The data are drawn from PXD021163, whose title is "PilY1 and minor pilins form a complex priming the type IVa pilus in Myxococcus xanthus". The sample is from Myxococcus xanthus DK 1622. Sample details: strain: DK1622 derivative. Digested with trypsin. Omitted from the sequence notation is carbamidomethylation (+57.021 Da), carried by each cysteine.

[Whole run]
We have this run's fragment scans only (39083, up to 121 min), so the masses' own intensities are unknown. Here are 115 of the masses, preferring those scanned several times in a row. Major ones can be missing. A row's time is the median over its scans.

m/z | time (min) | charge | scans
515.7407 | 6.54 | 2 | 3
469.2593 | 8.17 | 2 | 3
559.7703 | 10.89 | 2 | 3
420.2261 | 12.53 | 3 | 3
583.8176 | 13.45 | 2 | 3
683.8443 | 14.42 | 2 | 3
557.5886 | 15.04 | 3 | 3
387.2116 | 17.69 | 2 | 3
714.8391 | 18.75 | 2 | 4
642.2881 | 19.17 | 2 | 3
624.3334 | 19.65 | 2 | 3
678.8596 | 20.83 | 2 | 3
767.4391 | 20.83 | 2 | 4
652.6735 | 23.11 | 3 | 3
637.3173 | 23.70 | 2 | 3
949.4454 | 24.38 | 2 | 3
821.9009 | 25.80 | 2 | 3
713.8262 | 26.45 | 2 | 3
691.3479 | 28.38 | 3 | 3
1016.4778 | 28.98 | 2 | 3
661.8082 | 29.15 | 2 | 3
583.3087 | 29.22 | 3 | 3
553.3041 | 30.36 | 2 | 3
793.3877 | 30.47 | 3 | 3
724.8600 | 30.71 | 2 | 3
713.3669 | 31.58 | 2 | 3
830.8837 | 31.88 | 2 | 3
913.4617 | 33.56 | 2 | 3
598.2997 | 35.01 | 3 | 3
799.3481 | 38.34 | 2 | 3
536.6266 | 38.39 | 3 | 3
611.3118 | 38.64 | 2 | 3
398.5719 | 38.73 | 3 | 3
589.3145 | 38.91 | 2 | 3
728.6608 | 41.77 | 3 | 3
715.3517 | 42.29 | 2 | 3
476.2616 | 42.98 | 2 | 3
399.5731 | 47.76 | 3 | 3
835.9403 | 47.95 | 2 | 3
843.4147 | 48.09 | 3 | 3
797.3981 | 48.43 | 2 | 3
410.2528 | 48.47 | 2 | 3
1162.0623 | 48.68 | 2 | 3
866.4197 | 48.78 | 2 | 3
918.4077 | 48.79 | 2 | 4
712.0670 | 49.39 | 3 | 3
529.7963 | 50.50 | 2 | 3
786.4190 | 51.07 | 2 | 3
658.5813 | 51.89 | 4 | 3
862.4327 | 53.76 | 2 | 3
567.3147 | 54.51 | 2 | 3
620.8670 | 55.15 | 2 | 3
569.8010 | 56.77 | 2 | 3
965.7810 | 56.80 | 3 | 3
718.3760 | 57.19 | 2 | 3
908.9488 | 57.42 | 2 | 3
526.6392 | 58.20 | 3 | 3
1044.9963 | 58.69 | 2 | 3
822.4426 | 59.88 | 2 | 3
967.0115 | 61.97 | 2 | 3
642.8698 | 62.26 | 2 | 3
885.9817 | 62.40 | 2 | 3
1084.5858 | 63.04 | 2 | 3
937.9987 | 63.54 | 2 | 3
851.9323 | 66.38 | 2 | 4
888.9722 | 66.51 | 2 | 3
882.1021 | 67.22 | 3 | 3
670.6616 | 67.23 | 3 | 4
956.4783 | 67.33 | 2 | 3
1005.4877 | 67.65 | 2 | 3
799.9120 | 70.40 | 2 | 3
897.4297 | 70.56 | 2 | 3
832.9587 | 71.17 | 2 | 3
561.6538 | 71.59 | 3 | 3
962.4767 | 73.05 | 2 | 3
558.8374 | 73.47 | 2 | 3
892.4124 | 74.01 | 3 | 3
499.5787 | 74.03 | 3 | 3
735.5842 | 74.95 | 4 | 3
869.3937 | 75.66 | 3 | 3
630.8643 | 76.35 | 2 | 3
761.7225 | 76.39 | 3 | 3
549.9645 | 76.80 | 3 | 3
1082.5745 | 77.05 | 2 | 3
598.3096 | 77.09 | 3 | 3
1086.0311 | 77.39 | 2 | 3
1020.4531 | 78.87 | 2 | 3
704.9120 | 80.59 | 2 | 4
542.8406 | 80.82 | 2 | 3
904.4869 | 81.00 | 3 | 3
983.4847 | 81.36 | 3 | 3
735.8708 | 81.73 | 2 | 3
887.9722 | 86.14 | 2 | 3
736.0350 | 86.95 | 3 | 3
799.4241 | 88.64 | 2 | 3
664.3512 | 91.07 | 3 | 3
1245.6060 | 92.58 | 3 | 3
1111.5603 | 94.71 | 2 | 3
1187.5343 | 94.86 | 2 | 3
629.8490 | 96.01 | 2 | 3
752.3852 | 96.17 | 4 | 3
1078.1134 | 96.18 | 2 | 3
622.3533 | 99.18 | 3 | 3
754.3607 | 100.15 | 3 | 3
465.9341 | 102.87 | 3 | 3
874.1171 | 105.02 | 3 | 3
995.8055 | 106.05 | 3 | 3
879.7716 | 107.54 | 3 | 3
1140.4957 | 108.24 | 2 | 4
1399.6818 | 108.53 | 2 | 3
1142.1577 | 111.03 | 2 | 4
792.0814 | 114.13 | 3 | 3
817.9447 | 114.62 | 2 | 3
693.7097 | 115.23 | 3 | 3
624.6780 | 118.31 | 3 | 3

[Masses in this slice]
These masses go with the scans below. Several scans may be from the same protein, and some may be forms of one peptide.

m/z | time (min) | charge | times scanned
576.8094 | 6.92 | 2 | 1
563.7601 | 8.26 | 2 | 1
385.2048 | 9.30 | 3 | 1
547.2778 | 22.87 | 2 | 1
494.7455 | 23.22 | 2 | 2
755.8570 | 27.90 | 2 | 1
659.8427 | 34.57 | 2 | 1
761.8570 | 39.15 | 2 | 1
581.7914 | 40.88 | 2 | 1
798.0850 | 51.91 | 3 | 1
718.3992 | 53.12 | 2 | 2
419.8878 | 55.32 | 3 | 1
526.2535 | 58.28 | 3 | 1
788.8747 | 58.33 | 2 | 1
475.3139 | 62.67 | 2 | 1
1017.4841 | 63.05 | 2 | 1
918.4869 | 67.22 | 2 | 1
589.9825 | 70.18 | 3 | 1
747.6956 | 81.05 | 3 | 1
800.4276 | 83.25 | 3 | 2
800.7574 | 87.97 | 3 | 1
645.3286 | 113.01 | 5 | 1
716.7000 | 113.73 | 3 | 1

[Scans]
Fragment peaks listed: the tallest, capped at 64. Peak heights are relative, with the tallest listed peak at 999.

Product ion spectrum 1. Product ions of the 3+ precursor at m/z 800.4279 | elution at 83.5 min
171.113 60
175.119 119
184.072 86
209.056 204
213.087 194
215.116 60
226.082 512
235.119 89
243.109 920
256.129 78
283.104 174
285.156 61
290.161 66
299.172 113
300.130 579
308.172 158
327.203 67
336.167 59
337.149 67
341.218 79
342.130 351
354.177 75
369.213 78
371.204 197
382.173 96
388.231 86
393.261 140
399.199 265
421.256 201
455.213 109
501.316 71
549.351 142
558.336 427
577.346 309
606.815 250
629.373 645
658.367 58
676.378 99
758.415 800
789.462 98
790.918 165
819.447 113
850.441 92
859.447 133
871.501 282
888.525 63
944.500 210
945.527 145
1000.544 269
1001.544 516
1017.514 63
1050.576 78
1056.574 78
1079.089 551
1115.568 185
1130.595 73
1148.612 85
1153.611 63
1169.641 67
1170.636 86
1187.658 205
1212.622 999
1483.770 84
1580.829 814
Ions assigned: 1212.622 [y11], 243.109 [b2], 1580.829 [y15], 758.415 [y7], 629.373 [y6], 300.130 [b3], 1079.089 [y21^2], 226.082 [b2-17], 558.336 [y5], 342.130 [int(PDE)], 871.501 [y8], 1000.544 [y9], 399.199 [b4], 606.815 [y11^2], 944.500 [y18^2], 1187.658 [b12], 421.256 [int(IGLH)], 371.204 [y3-17], 213.087 [int(PD)], 1115.568 [y10], 283.104 [b3-17], 790.918 [y15^2], 308.172 [int(GLH)], 859.447 [y16^2], 175.119 [y1], 819.447 [b8], 455.213 [int(IPDE)], 382.173 [b4-17], 850.441 [y16-18^2], 235.119 [int(HP)], 388.231 [y3], 1170.636 [b12-17], 1483.770 [y14], 1050.576 [y20^2], 256.129 [int(PGT)], 369.213 [int(PGTI)], 501.316 [y4], 327.203 [int(LNV)], 1169.641 [b12-18], 285.156 [int(QGV)], 171.113 [int(IG)], 215.116 [a2]
Interpretation: NQGVIGLHPGTIPDEIEAGLNVR [0.99]

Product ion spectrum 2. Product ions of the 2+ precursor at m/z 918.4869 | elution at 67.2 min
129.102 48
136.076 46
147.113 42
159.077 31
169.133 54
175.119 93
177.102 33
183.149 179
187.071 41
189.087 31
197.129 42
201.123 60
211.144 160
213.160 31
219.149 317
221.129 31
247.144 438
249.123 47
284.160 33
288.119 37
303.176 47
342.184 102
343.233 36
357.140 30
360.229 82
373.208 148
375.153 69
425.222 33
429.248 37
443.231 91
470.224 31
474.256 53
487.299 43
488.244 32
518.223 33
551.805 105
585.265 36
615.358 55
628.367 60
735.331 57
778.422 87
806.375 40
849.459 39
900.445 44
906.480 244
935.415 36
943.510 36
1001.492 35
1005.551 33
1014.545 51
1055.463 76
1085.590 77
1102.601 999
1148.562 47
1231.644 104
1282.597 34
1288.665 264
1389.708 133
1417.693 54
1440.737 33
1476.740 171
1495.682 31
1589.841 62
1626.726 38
Ions assigned: 1102.601 [y10], 247.144 [b2], 219.149 [a2], 1288.665 [y12], 906.480 [y8], 1476.740 [y14], 1389.708 [y13], 551.805 [y10^2], 1231.644 [y11], 175.119 [y1], 778.422 [y6], 360.229 [b3], 375.153 [int(STGE)], 1589.841 [y15], 201.123 [int(LS)], 615.358 [y5], 169.133 [int(PV-28)], 303.176 [y2], 136.076 [immonium Y], 487.299 [y4], 197.129 [int(PV)], 187.071 [int(GE)], 849.459 [y7], 429.248 [b4-18], 288.119 [int(TGE)], 1005.551 [y9], 189.087 [int(ST)], 159.077 [int(TG)], 213.160 [int(VL)]
Interpretation: FVLSTGEPVGAYQIAQR [0.99]
Probable second peptide in the scan: GFSEPTAFTPEDAAELR/2 at m/z 919.44, with 518.223 [b5], 900.445 [y8], 1001.492 [y9], 1148.562 [y10], 1417.693 [y13]

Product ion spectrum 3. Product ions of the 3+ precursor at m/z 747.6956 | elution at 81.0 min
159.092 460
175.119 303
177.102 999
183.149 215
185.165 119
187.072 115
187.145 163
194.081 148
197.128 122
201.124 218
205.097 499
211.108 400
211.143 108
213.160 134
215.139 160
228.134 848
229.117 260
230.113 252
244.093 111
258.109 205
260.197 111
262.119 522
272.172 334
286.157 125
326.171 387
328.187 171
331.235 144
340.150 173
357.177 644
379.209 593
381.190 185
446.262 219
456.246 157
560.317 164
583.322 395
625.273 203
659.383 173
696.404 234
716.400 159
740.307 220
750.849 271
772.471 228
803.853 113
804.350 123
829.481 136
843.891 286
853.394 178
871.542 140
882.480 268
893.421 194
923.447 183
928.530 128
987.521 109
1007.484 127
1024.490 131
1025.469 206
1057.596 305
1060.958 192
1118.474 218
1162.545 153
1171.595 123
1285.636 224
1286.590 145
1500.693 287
Ions assigned: 228.134 [b2], 357.177 [b3], 159.092 [immonium W], 211.108 [b2-17], 583.322 [y5], 1500.693 [y12], 843.891 [y13^2], 750.849 [y12^2], 882.480 [y7], 696.404 [y6], 446.262 [y4], 893.421 [y14^2], 340.150 [b3-17], 328.187 [int(EVV)], 456.246 [b4], 331.235 [y3], 1007.484 [y16^2], 260.197 [y2]
Interpretation: VQEVVWSQDCQWLHDALK [0.99]
Probable second peptide in the scan: GFGFITQDGGGEDVFCHHTAINMDGFR/4 at m/z 747.08, with 175.119 [y1], 205.097 [b2], 262.119 [b3], 379.209 [y3], 625.273 [y5], 923.447 [y8], 1024.490 [y9]

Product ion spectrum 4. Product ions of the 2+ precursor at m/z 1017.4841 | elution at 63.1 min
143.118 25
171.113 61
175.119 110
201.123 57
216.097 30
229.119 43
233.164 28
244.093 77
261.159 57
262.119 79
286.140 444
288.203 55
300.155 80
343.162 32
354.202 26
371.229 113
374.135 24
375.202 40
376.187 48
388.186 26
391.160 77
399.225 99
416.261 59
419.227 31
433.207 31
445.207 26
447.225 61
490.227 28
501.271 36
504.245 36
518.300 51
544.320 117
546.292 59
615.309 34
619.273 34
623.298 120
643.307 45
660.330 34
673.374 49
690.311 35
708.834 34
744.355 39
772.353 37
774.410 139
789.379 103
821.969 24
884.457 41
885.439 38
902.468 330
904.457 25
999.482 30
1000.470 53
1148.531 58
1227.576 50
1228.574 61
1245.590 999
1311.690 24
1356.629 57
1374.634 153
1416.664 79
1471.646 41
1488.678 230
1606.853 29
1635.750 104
Ions assigned: 1245.590 [y10], 286.140 [b3], 902.468 [y7], 1488.678 [y12], 1374.634 [y11], 774.410 [y6], 623.298 [y10^2], 544.320 [y4], 371.229 [a4], 175.119 [y1], 1635.750 [y13], 789.379 [b7], 399.225 [b4], 300.155 [int(ADL)], 262.119 [int(FN)], 391.160 [int(FNE)], 244.093 [int(NE)], 1228.574 [y10-17], 447.225 [int(ADLF)], 171.113 [b2], 416.261 [y3], 546.292 [b5], 1148.531 [y9], 1356.629 [y11-18], 261.159 [int(LF)], 201.123 [int(DL-28)], 288.203 [y2], 1000.470 [y8-17], 518.300 [a5], 1227.576 [y10-18], 376.187 [int(DLF)], 643.307 [b6-17], 229.119 [int(DL)], 884.457 [y7-18], 1471.646 [y12-17], 375.202 [int(LFN)], 885.439 [y7-17], 772.353 [b7-17], 504.245 [int(LFNE)], 660.330 [b6], 216.097 [int(NE-28)], 999.482 [y8-18], 490.227 [int(DLFN)], 233.164 [int(LF-28)], 143.118 [a2]
Interpretation: VADLFNEPMN[Deamidated]QTEQQLR [0.99]

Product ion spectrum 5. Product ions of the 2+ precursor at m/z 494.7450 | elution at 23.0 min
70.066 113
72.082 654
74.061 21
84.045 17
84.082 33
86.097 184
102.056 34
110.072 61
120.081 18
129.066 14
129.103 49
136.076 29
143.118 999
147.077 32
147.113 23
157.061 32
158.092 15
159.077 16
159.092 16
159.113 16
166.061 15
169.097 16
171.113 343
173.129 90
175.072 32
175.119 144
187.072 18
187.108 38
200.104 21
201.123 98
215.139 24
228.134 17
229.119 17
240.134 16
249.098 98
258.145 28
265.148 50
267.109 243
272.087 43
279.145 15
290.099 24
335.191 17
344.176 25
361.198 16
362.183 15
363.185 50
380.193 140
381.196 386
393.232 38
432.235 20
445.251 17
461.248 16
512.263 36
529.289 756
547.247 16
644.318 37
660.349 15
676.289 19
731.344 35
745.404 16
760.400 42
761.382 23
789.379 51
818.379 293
Ions assigned: 143.118 [a2], 529.289 [y4], 72.082 [immonium V], 171.113 [b2], 818.379 [y7], 175.119 [y1], 70.066 [immonium P], 265.148 [y4^2], 272.087 [int(SSD-18)], 187.108 [int(VS)], 644.318 [y5], 512.263 [y4-17], 731.344 [y6], 175.072 [int(SS)], 147.077 [int(SS-28)], 157.061 [int(SS-18)], 258.145 [b3], 344.176 [y2-17], 290.099 [int(SSD)], 432.235 [y3], 159.092 [immonium W], 159.113 [int(VS-28)], 361.198 [y2], 169.097 [int(PA)], 240.134 [b3-18], 158.092 [y1-17]
Interpretation: AVSSDPAWR [0.99]

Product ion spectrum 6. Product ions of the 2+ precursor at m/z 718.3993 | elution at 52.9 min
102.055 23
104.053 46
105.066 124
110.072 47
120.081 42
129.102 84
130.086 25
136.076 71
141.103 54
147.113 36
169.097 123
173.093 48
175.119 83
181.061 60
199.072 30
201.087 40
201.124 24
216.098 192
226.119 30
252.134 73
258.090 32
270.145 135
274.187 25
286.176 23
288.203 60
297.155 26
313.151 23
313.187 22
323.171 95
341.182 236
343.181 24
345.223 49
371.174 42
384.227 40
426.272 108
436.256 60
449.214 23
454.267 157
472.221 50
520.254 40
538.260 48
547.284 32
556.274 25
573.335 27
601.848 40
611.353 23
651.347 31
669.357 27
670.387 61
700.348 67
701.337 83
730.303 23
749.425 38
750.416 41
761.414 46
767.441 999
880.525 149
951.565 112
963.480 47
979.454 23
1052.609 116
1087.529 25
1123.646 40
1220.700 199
Ions assigned: 767.441 [y7], 341.182 [int(PATA)], 1220.700 [y12], 216.098 [b2], 454.267 [int(PATAL)], 880.525 [y8], 270.145 [int(PAT)], 169.097 [int(PA)], 1052.609 [y10], 951.565 [y9], 175.119 [y1], 252.134 [int(PPG)], 670.387 [y6], 288.203 [y2], 141.103 [int(PA-28)], 538.260 [b6-18], 173.093 [int(AT)], 750.416 [y7-17], 1123.646 [y11], 601.848 [y12-18^2], 384.227 [y7^2], 749.425 [y7-18], 651.347 [b7-18], 226.119 [int(QP)], 199.072 [b2-17], 573.335 [y5], 669.357 [b7], 297.155 [int(QPA)], 556.274 [b6], 102.055 [immonium E], 286.176 [int(TAL)], 313.151 [b3]
Interpretation: SQPATALPPGVEIR [0.99]

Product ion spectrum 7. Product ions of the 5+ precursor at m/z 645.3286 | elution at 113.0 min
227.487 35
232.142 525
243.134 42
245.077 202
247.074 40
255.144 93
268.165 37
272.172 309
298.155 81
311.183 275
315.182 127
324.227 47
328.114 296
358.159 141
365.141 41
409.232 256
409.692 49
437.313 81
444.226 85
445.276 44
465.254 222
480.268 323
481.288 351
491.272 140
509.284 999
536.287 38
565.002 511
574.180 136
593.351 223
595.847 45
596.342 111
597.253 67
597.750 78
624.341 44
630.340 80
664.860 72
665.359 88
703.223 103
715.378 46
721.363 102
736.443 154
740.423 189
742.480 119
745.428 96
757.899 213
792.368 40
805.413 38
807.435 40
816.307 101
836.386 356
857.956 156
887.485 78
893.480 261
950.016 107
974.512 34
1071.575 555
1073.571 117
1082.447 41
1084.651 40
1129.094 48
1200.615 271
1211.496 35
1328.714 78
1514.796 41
Ions assigned: 509.284 [b5], 1071.575 [y9], 836.386 [b8], 481.288 [a5], 480.268 [y4], 272.172 [y2], 328.114 [int(PDD)], 311.183 [b3], 1200.615 [y10], 893.480 [y15^2], 409.232 [y3], 593.351 [y5], 757.899 [y12^2], 245.077 [int(DE)], 740.423 [y6], 857.956 [y14^2], 358.159 [int(DEL)], 491.272 [b5-18], 574.180 [int(PDDMD)], 315.182 [int(WK)], 950.016 [y16^2], 703.223 [int(PDDMDE)], 721.363 [b7], 255.144 [b5^2], 665.359 [y11^2+i], 444.226 [int(WKE)], 597.750 [b11-17^2], 1328.714 [y11], 887.485 [y7], 664.860 [y11^2], 597.253 [b11-18^2], 409.692 [b8-18^2], 243.134 [int(EL)], 1514.796 [y12], 1082.447 [b10], 247.074 [int(DM)], 807.435 [y13^2], 536.287 [y9^2], 1211.496 [b11], 974.512 [y8]
Interpretation: RGPPTPDDMDELLATVWKEPSFFLAHPR [0.99]

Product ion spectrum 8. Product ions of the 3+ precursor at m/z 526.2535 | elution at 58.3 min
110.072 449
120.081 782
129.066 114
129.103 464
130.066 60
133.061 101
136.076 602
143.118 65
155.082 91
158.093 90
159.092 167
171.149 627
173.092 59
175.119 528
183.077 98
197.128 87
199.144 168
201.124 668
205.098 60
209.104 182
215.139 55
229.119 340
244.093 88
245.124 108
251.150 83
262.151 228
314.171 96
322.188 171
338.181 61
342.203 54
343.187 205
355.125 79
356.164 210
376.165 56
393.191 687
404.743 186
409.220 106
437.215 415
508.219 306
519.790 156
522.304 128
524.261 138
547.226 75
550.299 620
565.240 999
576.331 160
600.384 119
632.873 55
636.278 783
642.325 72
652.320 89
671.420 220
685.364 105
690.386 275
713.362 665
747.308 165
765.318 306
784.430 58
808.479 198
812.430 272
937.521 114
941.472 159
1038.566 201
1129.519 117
Ions assigned: 565.240 [y5], 636.278 [y6], 393.191 [y3], 201.124 [a2], 713.362 [b6], 550.299 [b5], 136.076 [immonium Y], 175.119 [y1], 110.072 [immonium H], 437.215 [b4], 229.119 [b2], 765.318 [y7], 508.219 [y4], 812.430 [b7], 262.151 [y2], 209.104 [int(AH)], 322.188 [int(IAH)], 747.308 [y7-18], 941.472 [b8], 522.304 [a5], 129.066 [int(AG)], 245.124 [y2-17], 409.220 [a4], 685.364 [a6], 158.093 [y1-17], 244.093 [int(AGD)], 251.150 [int(HL)], 547.226 [y5-18], 376.165 [y3-17]
Interpretation: DIAHLYVEAGDMSR [0.99]

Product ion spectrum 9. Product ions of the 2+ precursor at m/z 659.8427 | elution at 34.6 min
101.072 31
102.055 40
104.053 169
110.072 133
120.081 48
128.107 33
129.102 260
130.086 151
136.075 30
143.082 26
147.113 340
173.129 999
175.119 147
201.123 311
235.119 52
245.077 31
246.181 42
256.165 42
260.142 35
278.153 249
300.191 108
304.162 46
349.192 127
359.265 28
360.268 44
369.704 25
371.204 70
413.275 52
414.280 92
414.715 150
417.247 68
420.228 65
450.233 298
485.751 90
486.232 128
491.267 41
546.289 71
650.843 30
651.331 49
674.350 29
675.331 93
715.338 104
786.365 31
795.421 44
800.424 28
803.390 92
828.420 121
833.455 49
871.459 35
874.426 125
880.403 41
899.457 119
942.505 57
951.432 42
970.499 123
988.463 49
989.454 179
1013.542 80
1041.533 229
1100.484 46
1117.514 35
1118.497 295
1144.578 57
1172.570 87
Ions assigned: 147.113 [y1], 450.233 [b9^2], 129.102 [y1-18], 278.153 [y2], 1041.533 [b11], 104.053 [immonium M], 130.086 [y1-17], 414.715 [b8^2], 486.232 [b4], 349.192 [y3], 970.499 [b10], 828.420 [b8], 899.457 [b9], 715.338 [b7], 485.751 [b10^2], 1172.570 [b12], 1013.542 [a11], 371.204 [b3], 420.228 [y4], 942.505 [a10], 1144.578 [y12-18], 833.455 [y9], 651.331 [prec-17^2], 256.165 [int(LAA)], 491.267 [y5], 871.459 [a9], 260.142 [y2-18], 650.843 [prec-18^2], 800.424 [a8], 143.082 [int(AA)]
Interpretation: RVDDATGLAAAMK [0.99]

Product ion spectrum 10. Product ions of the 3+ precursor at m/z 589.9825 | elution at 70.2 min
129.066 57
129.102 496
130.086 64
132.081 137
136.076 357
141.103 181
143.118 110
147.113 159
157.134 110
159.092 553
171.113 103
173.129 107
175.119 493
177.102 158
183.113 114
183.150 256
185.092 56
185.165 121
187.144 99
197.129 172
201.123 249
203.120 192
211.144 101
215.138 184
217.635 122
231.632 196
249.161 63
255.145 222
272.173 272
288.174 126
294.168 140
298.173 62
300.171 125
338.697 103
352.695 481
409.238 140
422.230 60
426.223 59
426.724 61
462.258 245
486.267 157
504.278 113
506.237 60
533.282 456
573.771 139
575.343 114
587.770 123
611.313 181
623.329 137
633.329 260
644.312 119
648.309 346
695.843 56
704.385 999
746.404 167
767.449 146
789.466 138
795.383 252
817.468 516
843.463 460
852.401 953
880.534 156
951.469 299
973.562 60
Ions assigned: 704.385 [b6], 852.401 [y7], 817.468 [b7], 175.119 [y1], 352.695 [b6^2], 533.282 [y4], 648.309 [y5], 951.469 [y8], 272.173 [y2], 795.383 [y6], 462.258 [b4], 255.145 [y2-17], 231.632 [b4^2], 409.238 [b7^2], 294.168 [b2], 288.174 [b5^2], 575.343 [b5], 973.562 [b9]
Interpretation: RHPALELVGFDFNPR [0.99]

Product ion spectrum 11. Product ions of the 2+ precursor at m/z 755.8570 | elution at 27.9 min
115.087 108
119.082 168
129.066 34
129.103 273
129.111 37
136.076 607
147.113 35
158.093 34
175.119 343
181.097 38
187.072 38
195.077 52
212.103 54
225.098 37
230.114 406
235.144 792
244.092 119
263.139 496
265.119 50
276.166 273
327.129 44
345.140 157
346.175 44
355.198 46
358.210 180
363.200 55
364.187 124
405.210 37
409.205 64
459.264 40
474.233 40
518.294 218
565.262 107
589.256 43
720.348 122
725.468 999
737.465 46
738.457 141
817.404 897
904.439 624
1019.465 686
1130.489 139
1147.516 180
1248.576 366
Ions assigned: 817.404 [y7], 235.144 [a2], 1019.465 [y9], 904.439 [y8], 136.076 [immonium Y], 263.139 [b2], 230.114 [int(TQ)], 1248.576 [y11], 175.119 [y1], 276.166 [y2], 518.294 [y4], 1147.516 [y10], 345.140 [int(TQD)], 1130.489 [y10-17], 364.187 [b3], 720.348 [y6], 244.092 [int(QD)], 565.262 [y10-18^2], 409.205 [y7^2], 212.103 [int(TQ-18)], 265.119 [int(YT)], 327.129 [int(TQD-18)], 346.175 [b3-18], 589.256 [b5-18], 474.233 [b4-18], 405.210 [y3], 158.093 [y1-17]
Interpretation: VYTQDSPSDLETR [0.99]

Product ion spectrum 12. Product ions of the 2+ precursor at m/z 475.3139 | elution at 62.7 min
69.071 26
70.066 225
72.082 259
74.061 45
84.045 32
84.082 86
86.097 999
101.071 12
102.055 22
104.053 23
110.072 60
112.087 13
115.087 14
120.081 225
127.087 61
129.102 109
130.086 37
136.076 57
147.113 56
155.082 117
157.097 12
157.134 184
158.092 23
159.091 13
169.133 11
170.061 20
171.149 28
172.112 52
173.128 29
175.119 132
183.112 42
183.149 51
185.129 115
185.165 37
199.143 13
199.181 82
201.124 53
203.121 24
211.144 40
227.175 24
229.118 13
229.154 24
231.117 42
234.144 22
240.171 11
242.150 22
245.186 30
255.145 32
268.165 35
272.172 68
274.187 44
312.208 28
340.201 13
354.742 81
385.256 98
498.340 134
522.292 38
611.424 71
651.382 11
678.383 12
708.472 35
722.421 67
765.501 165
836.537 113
Ions assigned: 86.097 [immonium L/I], 70.066 [immonium P], 157.134 [a2], 765.501 [y7], 498.340 [y4], 175.119 [y1], 155.082 [int(GP)], 185.129 [b2], 836.537 [y8], 385.256 [y3], 199.181 [int(LL-28)], 354.742 [y6^2], 611.424 [y5], 272.172 [y2], 127.087 [int(GP-28)], 183.149 [int(PL-28)], 211.144 [int(PL)], 708.472 [y6], 268.165 [int(GPL)], 255.145 [y2-17], 227.175 [int(LL)], 158.092 [y1-17], 242.150 [b3], 112.087 [immonium R-17]
Interpretation: IAGPLLLPR [0.99]

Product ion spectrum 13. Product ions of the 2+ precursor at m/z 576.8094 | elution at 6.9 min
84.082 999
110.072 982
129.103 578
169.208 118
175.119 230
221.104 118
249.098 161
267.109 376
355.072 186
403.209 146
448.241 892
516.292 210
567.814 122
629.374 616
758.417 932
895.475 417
Ions assigned: 84.082 [immonium K-17], 110.072 [immonium H], 758.417 [y6], 448.241 [y7^2], 629.374 [y5], 895.475 [y7], 267.109 [int(EH)], 175.119 [y1], 516.292 [y4], 249.098 [int(EH-18)], 403.209 [y3]
Interpretation: KEHELINNR [0.99]

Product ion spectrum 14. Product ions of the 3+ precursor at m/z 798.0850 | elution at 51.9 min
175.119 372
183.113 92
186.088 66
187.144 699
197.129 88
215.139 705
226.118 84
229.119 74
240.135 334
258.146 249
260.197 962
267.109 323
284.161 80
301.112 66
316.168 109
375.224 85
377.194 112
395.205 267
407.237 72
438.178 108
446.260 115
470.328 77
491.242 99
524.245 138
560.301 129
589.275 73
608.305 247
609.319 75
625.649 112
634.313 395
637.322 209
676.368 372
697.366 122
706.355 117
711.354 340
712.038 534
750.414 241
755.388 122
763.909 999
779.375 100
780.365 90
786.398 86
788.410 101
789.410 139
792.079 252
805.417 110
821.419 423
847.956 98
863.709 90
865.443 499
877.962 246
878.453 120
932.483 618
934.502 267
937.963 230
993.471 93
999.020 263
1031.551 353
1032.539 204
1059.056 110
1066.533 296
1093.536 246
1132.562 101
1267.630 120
Ions assigned: 763.909 [y13^2], 260.197 [y2], 712.038 [y18^3], 865.443 [b7], 821.419 [y14^2], 240.135 [b2-18], 267.109 [int(EH)], 1066.533 [b18^2], 934.502 [y16^2], 395.205 [b3], 999.020 [y17^2], 792.079 [prec-17^3], 258.146 [b2], 877.962 [y15^2], 750.414 [b6], 637.322 [b5], 524.245 [b4], 560.301 [y5], 697.366 [y6], 755.388 [y13-17^2], 706.355 [b11^2], 446.260 [y4], 377.194 [b3-18], 1059.056 [y18-17^2], 847.956 [b14^2], 375.224 [y3], 229.119 [int(IN[Deamidated])], 301.112 [int(NAD)], 186.088 [int(NA)]
Interpretation: KEHELIN[Deamidated]NREFGLLHNADLK selected as M+1 [0.90]

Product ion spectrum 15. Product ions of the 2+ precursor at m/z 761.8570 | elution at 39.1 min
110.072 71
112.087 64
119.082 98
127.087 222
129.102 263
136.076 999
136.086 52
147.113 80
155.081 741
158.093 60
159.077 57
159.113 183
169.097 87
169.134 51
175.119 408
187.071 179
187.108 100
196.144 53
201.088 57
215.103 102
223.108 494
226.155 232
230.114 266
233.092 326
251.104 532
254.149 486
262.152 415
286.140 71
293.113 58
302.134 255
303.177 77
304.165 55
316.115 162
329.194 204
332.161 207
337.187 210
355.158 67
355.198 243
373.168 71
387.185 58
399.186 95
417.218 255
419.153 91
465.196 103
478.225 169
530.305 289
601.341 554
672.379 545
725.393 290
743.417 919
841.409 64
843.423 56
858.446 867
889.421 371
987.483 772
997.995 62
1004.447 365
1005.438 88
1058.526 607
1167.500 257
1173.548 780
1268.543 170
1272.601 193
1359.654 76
Ions assigned: 136.076 [immonium Y], 743.417 [y7], 858.446 [y8], 1173.548 [y11], 987.483 [y9], 1058.526 [y10], 601.341 [y5], 672.379 [y6], 251.104 [b2], 223.108 [a2], 175.119 [y1], 233.092 [b2-18], 530.305 [y4], 302.134 [int(SVD)], 417.218 [y3], 332.161 [b3-18], 1272.601 [y12], 159.113 [int(SV-28)], 187.071 [int(DA)], 316.115 [int(DAE)], 465.196 [b4], 215.103 [int(VD)], 187.108 [int(SV)], 169.097 [int(SV-18)], 303.177 [y2], 1359.654 [y13], 286.140 [int(VDA)], 841.409 [y8-17], 112.087 [immonium R-17], 158.093 [y1-17], 159.077 [int(DA-28)], 201.088 [int(AE)]
Interpretation: YSVDAEDAAALNQR [0.90]

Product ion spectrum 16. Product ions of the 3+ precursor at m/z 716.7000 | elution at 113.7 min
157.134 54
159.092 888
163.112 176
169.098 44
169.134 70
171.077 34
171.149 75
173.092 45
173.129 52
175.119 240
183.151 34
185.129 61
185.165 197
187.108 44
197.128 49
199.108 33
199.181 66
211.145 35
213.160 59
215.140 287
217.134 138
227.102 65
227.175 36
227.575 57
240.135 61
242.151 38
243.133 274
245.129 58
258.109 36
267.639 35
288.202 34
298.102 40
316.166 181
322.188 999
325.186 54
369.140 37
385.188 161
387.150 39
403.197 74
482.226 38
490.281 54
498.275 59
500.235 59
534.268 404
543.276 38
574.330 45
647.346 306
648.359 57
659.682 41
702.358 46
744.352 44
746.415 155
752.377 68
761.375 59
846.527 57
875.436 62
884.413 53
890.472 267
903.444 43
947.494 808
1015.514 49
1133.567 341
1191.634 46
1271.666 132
Ions assigned: 322.188 [y2], 159.092 [immonium W], 947.494 [y9], 534.268 [y4], 1133.567 [y10], 647.346 [y5], 215.140 [a2], 243.133 [b2], 890.472 [y8], 175.119 [y1], 185.165 [int(VL-28)], 316.166 [int(APF)], 746.415 [y6], 217.134 [int(PF-28)], 403.197 [int(PFAS)], 500.235 [b5], 213.160 [int(VL)], 245.129 [int(PF)], 884.413 [b9-18], 1015.514 [b10], 702.358 [int(PFASLW)], 169.098 [int(AP)], 744.352 [b7], 187.108 [int(SV)], 387.150 [int(EEGA)], 482.226 [b5-18], 258.109 [int(EGA)], 267.639 [y4^2], 211.145 [int(LP)], 183.151 [int(LP-28)]
Interpretation: IEEGAPFASLWGGSVLPDFR [0.99]

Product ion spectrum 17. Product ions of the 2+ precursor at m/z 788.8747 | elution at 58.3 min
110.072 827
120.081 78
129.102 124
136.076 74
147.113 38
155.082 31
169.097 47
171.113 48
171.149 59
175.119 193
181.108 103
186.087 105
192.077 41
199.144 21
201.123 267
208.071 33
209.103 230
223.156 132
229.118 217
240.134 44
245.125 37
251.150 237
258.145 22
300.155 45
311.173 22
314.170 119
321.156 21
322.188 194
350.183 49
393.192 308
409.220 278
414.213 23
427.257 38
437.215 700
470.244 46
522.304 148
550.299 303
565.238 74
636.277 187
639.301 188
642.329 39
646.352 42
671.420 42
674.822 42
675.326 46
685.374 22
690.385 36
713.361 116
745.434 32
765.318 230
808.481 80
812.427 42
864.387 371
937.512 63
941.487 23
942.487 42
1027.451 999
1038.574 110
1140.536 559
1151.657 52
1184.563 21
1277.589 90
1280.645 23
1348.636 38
Same neutral mass as scan 8, in a different charge state and at about the same time. The peaks in common include scan 8's b5, b6, b7, y1, y3, y5, y6 and y7.
Ions assigned: 1027.451 [y9], 110.072 [immonium H], 437.215 [b4], 1140.536 [y10], 864.387 [y8], 393.192 [y3], 550.299 [b5], 409.220 [a4], 201.123 [a2], 251.150 [int(HL)], 765.318 [y7], 209.103 [int(AH)], 229.118 [b2], 322.188 [int(IAH)], 175.119 [y1], 639.301 [y11^2], 636.277 [y6], 522.304 [a5], 223.156 [int(HL-28)], 713.361 [b6], 181.108 [int(AH-28)], 1277.589 [y11], 565.238 [y5], 136.076 [immonium Y], 675.326 [y12^2+i], 300.155 [b3], 674.822 [y12^2], 812.427 [b7], 1348.636 [y12], 245.125 [y2-17], 414.213 [int(HLY)], 1184.563 [b11]
Interpretation: DIAHLYVEAGDMSR [0.99]

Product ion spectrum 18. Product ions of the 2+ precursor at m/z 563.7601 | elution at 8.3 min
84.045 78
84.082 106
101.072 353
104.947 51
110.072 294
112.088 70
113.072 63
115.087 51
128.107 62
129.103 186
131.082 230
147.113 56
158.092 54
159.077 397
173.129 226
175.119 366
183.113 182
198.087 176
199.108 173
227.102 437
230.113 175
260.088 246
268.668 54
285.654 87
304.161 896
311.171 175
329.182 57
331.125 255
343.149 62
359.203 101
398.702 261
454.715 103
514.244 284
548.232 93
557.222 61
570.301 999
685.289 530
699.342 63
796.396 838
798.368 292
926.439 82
Ions assigned: 570.301 [y5], 796.396 [y7], 227.102 [int(PE)], 159.077 [b2], 175.119 [y1], 398.702 [y7^2], 331.125 [b4], 260.088 [int(SGD)], 131.082 [a2], 198.087 [b3-18], 199.108 [int(PE-28)], 359.203 [y3], 285.654 [y5^2], 84.045 [immonium E-18], 112.088 [immonium R-17], 699.342 [y6], 557.222 [b6], 158.092 [y1-17]
Interpretation: ASGDPEPNPSR [0.99]
Probable second peptide in the scan: VTQLHEDER/2 at m/z 563.78, with 304.161 [y2], 329.182 [b3], 548.232 [y4], 685.289 [y5], 926.439 [y7]

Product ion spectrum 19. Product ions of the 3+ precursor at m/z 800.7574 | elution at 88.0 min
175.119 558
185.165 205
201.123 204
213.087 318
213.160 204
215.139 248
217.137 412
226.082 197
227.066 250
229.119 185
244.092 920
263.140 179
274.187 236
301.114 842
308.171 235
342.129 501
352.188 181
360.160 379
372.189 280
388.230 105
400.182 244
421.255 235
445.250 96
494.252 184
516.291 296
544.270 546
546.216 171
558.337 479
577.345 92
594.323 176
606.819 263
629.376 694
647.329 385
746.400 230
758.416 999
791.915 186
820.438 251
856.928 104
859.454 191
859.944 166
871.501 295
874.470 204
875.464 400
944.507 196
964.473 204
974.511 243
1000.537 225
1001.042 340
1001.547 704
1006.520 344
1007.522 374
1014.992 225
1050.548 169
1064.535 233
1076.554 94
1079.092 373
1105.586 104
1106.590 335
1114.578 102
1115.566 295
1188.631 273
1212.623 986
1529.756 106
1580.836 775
Relative to scan 1, the neutral mass is about 0.99 Da heavier. Recurring here: that scan's y9, y10, y11, y11^2, y15, y16^2, y18^2 and y21^2. Moved by the same mass: scan 1's b2 to 244.092, b3 to 301.114, b4 to 400.182, b8 to 820.438, b12 to 1188.631.
Ions assigned: 758.416 [y7], 1212.623 [y11], 244.092 [b2], 301.114 [b3], 1580.836 [y15], 1001.547 [y19^2+i], 629.376 [y6], 175.119 [y1], 342.129 [int(PDE)], 558.337 [y5], 1079.092 [y21^2], 1001.042 [y19^2], 213.087 [int(PD)], 871.501 [y8], 1115.566 [y10], 372.189 [a4], 1188.631 [b12], 606.819 [y11^2], 820.438 [b8], 227.066 [b2-17], 215.139 [int(TI)], 400.182 [b4], 974.511 [b10], 274.187 [y2], 308.171 [int(GLH)], 421.255 [int(IGLH)], 1000.537 [y9], 185.165 [int(VI-28)], 213.160 [int(VI)], 226.082 [b2-18], 944.507 [y18^2], 859.454 [y16^2], 1529.756 [b15], 388.230 [y3]
Interpretation: N[Deamidated]QGVIGLHPGTIPDEIEAGLNVR [0.95]

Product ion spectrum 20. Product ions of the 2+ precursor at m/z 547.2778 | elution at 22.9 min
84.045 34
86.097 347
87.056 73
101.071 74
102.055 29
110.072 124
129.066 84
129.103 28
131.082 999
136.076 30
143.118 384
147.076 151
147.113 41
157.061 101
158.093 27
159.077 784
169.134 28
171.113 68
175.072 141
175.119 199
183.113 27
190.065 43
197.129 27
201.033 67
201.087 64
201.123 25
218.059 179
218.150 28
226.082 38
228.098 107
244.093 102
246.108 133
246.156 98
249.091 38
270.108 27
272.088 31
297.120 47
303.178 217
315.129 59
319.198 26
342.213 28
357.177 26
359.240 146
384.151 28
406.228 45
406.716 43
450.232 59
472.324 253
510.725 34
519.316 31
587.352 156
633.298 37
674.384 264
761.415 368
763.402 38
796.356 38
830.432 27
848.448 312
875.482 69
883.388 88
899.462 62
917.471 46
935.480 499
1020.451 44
Ions assigned: 131.082 [a2], 159.077 [b2], 935.480 [y9], 761.415 [y7], 86.097 [immonium L/I], 848.448 [y8], 674.384 [y6], 472.324 [y4], 175.119 [y1], 587.352 [y5], 147.076 [int(SS-28)], 359.240 [y3], 175.072 [int(SS)], 246.108 [b3], 228.098 [b3-18], 157.061 [int(SS-18)], 246.156 [y2], 315.129 [b4-18], 917.471 [y9-18], 342.213 [y3-17], 830.432 [y8-18], 158.093 [y1-17]
Interpretation: SASSSSDILAR [0.99]

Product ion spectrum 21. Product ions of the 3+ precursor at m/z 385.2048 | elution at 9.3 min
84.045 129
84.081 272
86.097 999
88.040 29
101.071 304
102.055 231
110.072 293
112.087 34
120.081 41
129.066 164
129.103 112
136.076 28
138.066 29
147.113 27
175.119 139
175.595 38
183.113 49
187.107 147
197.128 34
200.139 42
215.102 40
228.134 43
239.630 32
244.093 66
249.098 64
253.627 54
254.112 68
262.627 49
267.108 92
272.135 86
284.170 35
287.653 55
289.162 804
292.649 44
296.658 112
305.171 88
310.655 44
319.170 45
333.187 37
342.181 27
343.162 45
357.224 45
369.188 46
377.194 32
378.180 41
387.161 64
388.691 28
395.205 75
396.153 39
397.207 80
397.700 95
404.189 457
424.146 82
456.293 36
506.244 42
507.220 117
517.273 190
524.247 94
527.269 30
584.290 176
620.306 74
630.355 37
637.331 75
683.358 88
Compared with scan 13, this peptide measures about 0.99 Da heavier. The peaks in common include that scan's y1. Shifted by that mass: scan 13's y3 to 404.189, y4 to 517.273, y5 to 630.355.
Ions assigned: 86.097 [immonium L/I], 289.162 [y2], 404.189 [y3], 110.072 [immonium H], 84.081 [immonium K-17], 102.055 [immonium E], 517.273 [y4], 175.119 [y1], 84.045 [immonium E-18], 507.220 [b4-17], 524.247 [b4], 267.108 [int(EH)], 272.135 [y2-17], 395.205 [b3], 637.331 [b5], 620.306 [b5-17], 254.112 [b4-17^2], 249.098 [int(EH-18)], 387.161 [y3-17], 262.627 [b4^2], 319.170 [b5^2], 343.162 [int(IN[Deamidated]N)], 310.655 [b5-17^2], 378.180 [b3-17], 396.153 [int(EHE)], 630.355 [y5], 112.087 [immonium R-17], 377.194 [b3-18]
Interpretation: KEHELIN[Deamidated]NR [0.99]

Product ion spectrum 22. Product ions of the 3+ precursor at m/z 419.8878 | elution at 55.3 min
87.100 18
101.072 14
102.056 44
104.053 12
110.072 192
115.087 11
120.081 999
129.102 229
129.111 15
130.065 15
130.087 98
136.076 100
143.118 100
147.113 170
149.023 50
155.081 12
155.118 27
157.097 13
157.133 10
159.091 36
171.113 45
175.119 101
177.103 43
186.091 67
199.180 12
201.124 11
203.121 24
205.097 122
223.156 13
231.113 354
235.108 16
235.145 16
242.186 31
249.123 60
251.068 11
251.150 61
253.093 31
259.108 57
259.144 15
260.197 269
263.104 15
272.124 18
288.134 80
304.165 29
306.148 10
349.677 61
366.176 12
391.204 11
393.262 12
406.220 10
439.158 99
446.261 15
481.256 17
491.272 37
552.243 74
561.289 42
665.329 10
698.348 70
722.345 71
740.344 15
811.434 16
Ions assigned: 120.081 [immonium F], 260.197 [y2], 129.102 [y1-18], 110.072 [immonium H], 147.113 [y1], 205.097 [int(FG)], 143.118 [int(GL-28)], 439.158 [int(HN[Deamidated]AD)], 130.087 [y1-17], 698.348 [y6], 251.150 [int(LH)], 349.677 [y6^2], 249.123 [a2], 259.108 [b2-18], 171.113 [int(GL)], 102.056 [a1], 177.103 [int(FG-28)], 561.289 [y5], 491.272 [y9^2], 253.093 [int(HN[Deamidated])], 242.186 [y2-18], 811.434 [y7], 446.261 [y4], 223.156 [int(LH-28)], 366.176 [int(LHN[Deamidated])], 406.220 [y7^2], 306.148 [a3]
Interpretation: EFGLLHN[Deamidated]ADLK [0.99]

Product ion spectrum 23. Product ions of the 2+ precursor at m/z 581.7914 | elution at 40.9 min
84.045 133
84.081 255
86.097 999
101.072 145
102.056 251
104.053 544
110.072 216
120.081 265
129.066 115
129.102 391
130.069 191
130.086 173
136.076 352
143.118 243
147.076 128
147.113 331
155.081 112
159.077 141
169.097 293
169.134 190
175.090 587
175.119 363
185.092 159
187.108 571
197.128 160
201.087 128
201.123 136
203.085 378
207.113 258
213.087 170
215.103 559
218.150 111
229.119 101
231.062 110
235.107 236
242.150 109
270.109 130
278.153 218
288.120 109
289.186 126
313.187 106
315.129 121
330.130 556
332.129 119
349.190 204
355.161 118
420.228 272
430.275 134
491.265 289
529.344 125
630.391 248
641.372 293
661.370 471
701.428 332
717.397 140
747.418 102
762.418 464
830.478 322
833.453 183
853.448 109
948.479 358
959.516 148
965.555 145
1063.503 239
Against scan 9, this peptide measures about 156.10 Da lighter. The peaks in common include scan 9's y1, y2, y3, y4, y5 and y9. Shifted by that mass: scan 9's b3 to 215.103 (b2 here), b4 to 330.130 (b3 here).
Ions assigned: 86.097 [immonium L/I], 175.090 [int(AM-28)], 187.108 [a2], 215.103 [b2], 330.130 [b3], 104.053 [immonium M], 661.370 [y7], 762.418 [y8], 129.102 [y1-18], 203.085 [int(AM)], 948.479 [y10], 147.113 [y1], 491.265 [y5], 420.228 [y4], 84.081 [immonium K-17], 1063.503 [y11], 278.153 [y2], 349.190 [y3], 833.453 [y9], 130.086 [y1-17], 159.077 [int(TG)], 270.109 [int(DAT-18)], 231.062 [int(DD)], 242.150 [int(GLA)], 288.120 [int(DAT)], 313.187 [int(GLAA)]
Interpretation: VDDATGLAAAMK [0.99]

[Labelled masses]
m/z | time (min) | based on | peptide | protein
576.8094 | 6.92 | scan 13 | KEHELINNR | Cyclic nucleotide-binding domain protein (Q1CYZ6)
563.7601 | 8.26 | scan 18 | ASGDPEPNPSR | pkn6
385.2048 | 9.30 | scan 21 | KEHELIN[Deamidated]NR | Cyclic nucleotide-binding domain protein (Q1CYZ6)
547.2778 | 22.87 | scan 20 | SASSSSDILAR | Acetyltransferase, GNAT family (Q1D435)
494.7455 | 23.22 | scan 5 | AVSSDPAWR | Acetyltransferase, GNAT family (Q1D435)
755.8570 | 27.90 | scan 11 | VYTQDSPSDLETR | Acetyltransferase, GNAT family (Q1D435)
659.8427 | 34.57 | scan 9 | RVDDATGLAAAMK | Acetyltransferase, GNAT family (Q1D435)
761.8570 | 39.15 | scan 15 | YSVDAEDAAALNQR | DUF3419 family protein (Q1CZS7)
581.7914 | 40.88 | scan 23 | VDDATGLAAAMK | Acetyltransferase, GNAT family (Q1D435)
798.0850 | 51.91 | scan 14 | KEHELIN[Deamidated]NREFGLLHNADLK selected as M+1 | Cyclic nucleotide-binding domain protein (Q1CYZ6)
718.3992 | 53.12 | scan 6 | SQPATALPPGVEIR | Acetyltransferase, GNAT family (Q1D435)
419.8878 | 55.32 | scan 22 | EFGLLHN[Deamidated]ADLK | Cyclic nucleotide-binding domain protein (Q1CYZ6)
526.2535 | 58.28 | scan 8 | DIAHLYVEAGDMSR | Acetyltransferase, GNAT family (Q1D435)
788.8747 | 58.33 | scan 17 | DIAHLYVEAGDMSR | Acetyltransferase, GNAT family (Q1D435)
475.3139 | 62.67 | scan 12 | IAGPLLLPR | Methyltransferase domain-containing protein (Q1D7I2)
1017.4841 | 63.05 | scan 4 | VADLFNEPMN[Deamidated]QTEQQLR | Cyclic nucleotide-binding domain protein (Q1CYZ6)
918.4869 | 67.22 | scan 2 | FVLSTGEPVGAYQIAQR | pkn6
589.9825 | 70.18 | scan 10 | RHPALELVGFDFNPR | DUF3419 family protein (Q1CZS7)
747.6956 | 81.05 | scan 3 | VQEVVWSQDCQWLHDALK | Acetyltransferase, GNAT family (Q1D435)
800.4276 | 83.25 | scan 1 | NQGVIGLHPGTIPDEIEAGLNVR | Cyclic nucleotide-binding domain protein (Q1CYZ6)
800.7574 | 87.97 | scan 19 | N[Deamidated]QGVIGLHPGTIPDEIEAGLNVR | Cyclic nucleotide-binding domain protein (Q1CYZ6)
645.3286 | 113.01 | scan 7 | RGPPTPDDMDELLATVWKEPSFFLAHPR | Cyclic nucleotide-binding domain protein (Q1CYZ6)
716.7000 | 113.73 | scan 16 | IEEGAPFASLWGGSVLPDFR | Acetyltransferase, GNAT family (Q1D435)

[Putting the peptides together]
- Scans 1, 4, 7, 13, 14, 19, 21 and 22: 6 peptides of Cyclic nucleotide-binding domain protein (MXAN_6248, Q1CYZ6). These scans cover residues 269-285, 295-314, 321-348 and 407-429 of its 469 residues.
- Scans 2 and 18: 2 peptides of Serine/threonine-protein kinase pkn6 (pkn6, P54738). These scans cover residues 279-295 and 616-626 of its 710 residues.
- Scans 3, 5, 6, 8, 9, 11, 16, 17, 20 and 23: 9 peptides of Acetyltransferase, GNAT family (MXAN_4417, Q1D435). These scans cover residues 2-12, 21-29, 83-95, 117-161, 190-209 and 229-242 of its 267 residues.
- Scans 10 and 15: 2 peptides of DUF3419 family protein (MXAN_5959, Q1CZS7). These scans cover residues 53-67 and 87-100 of its 329 residues.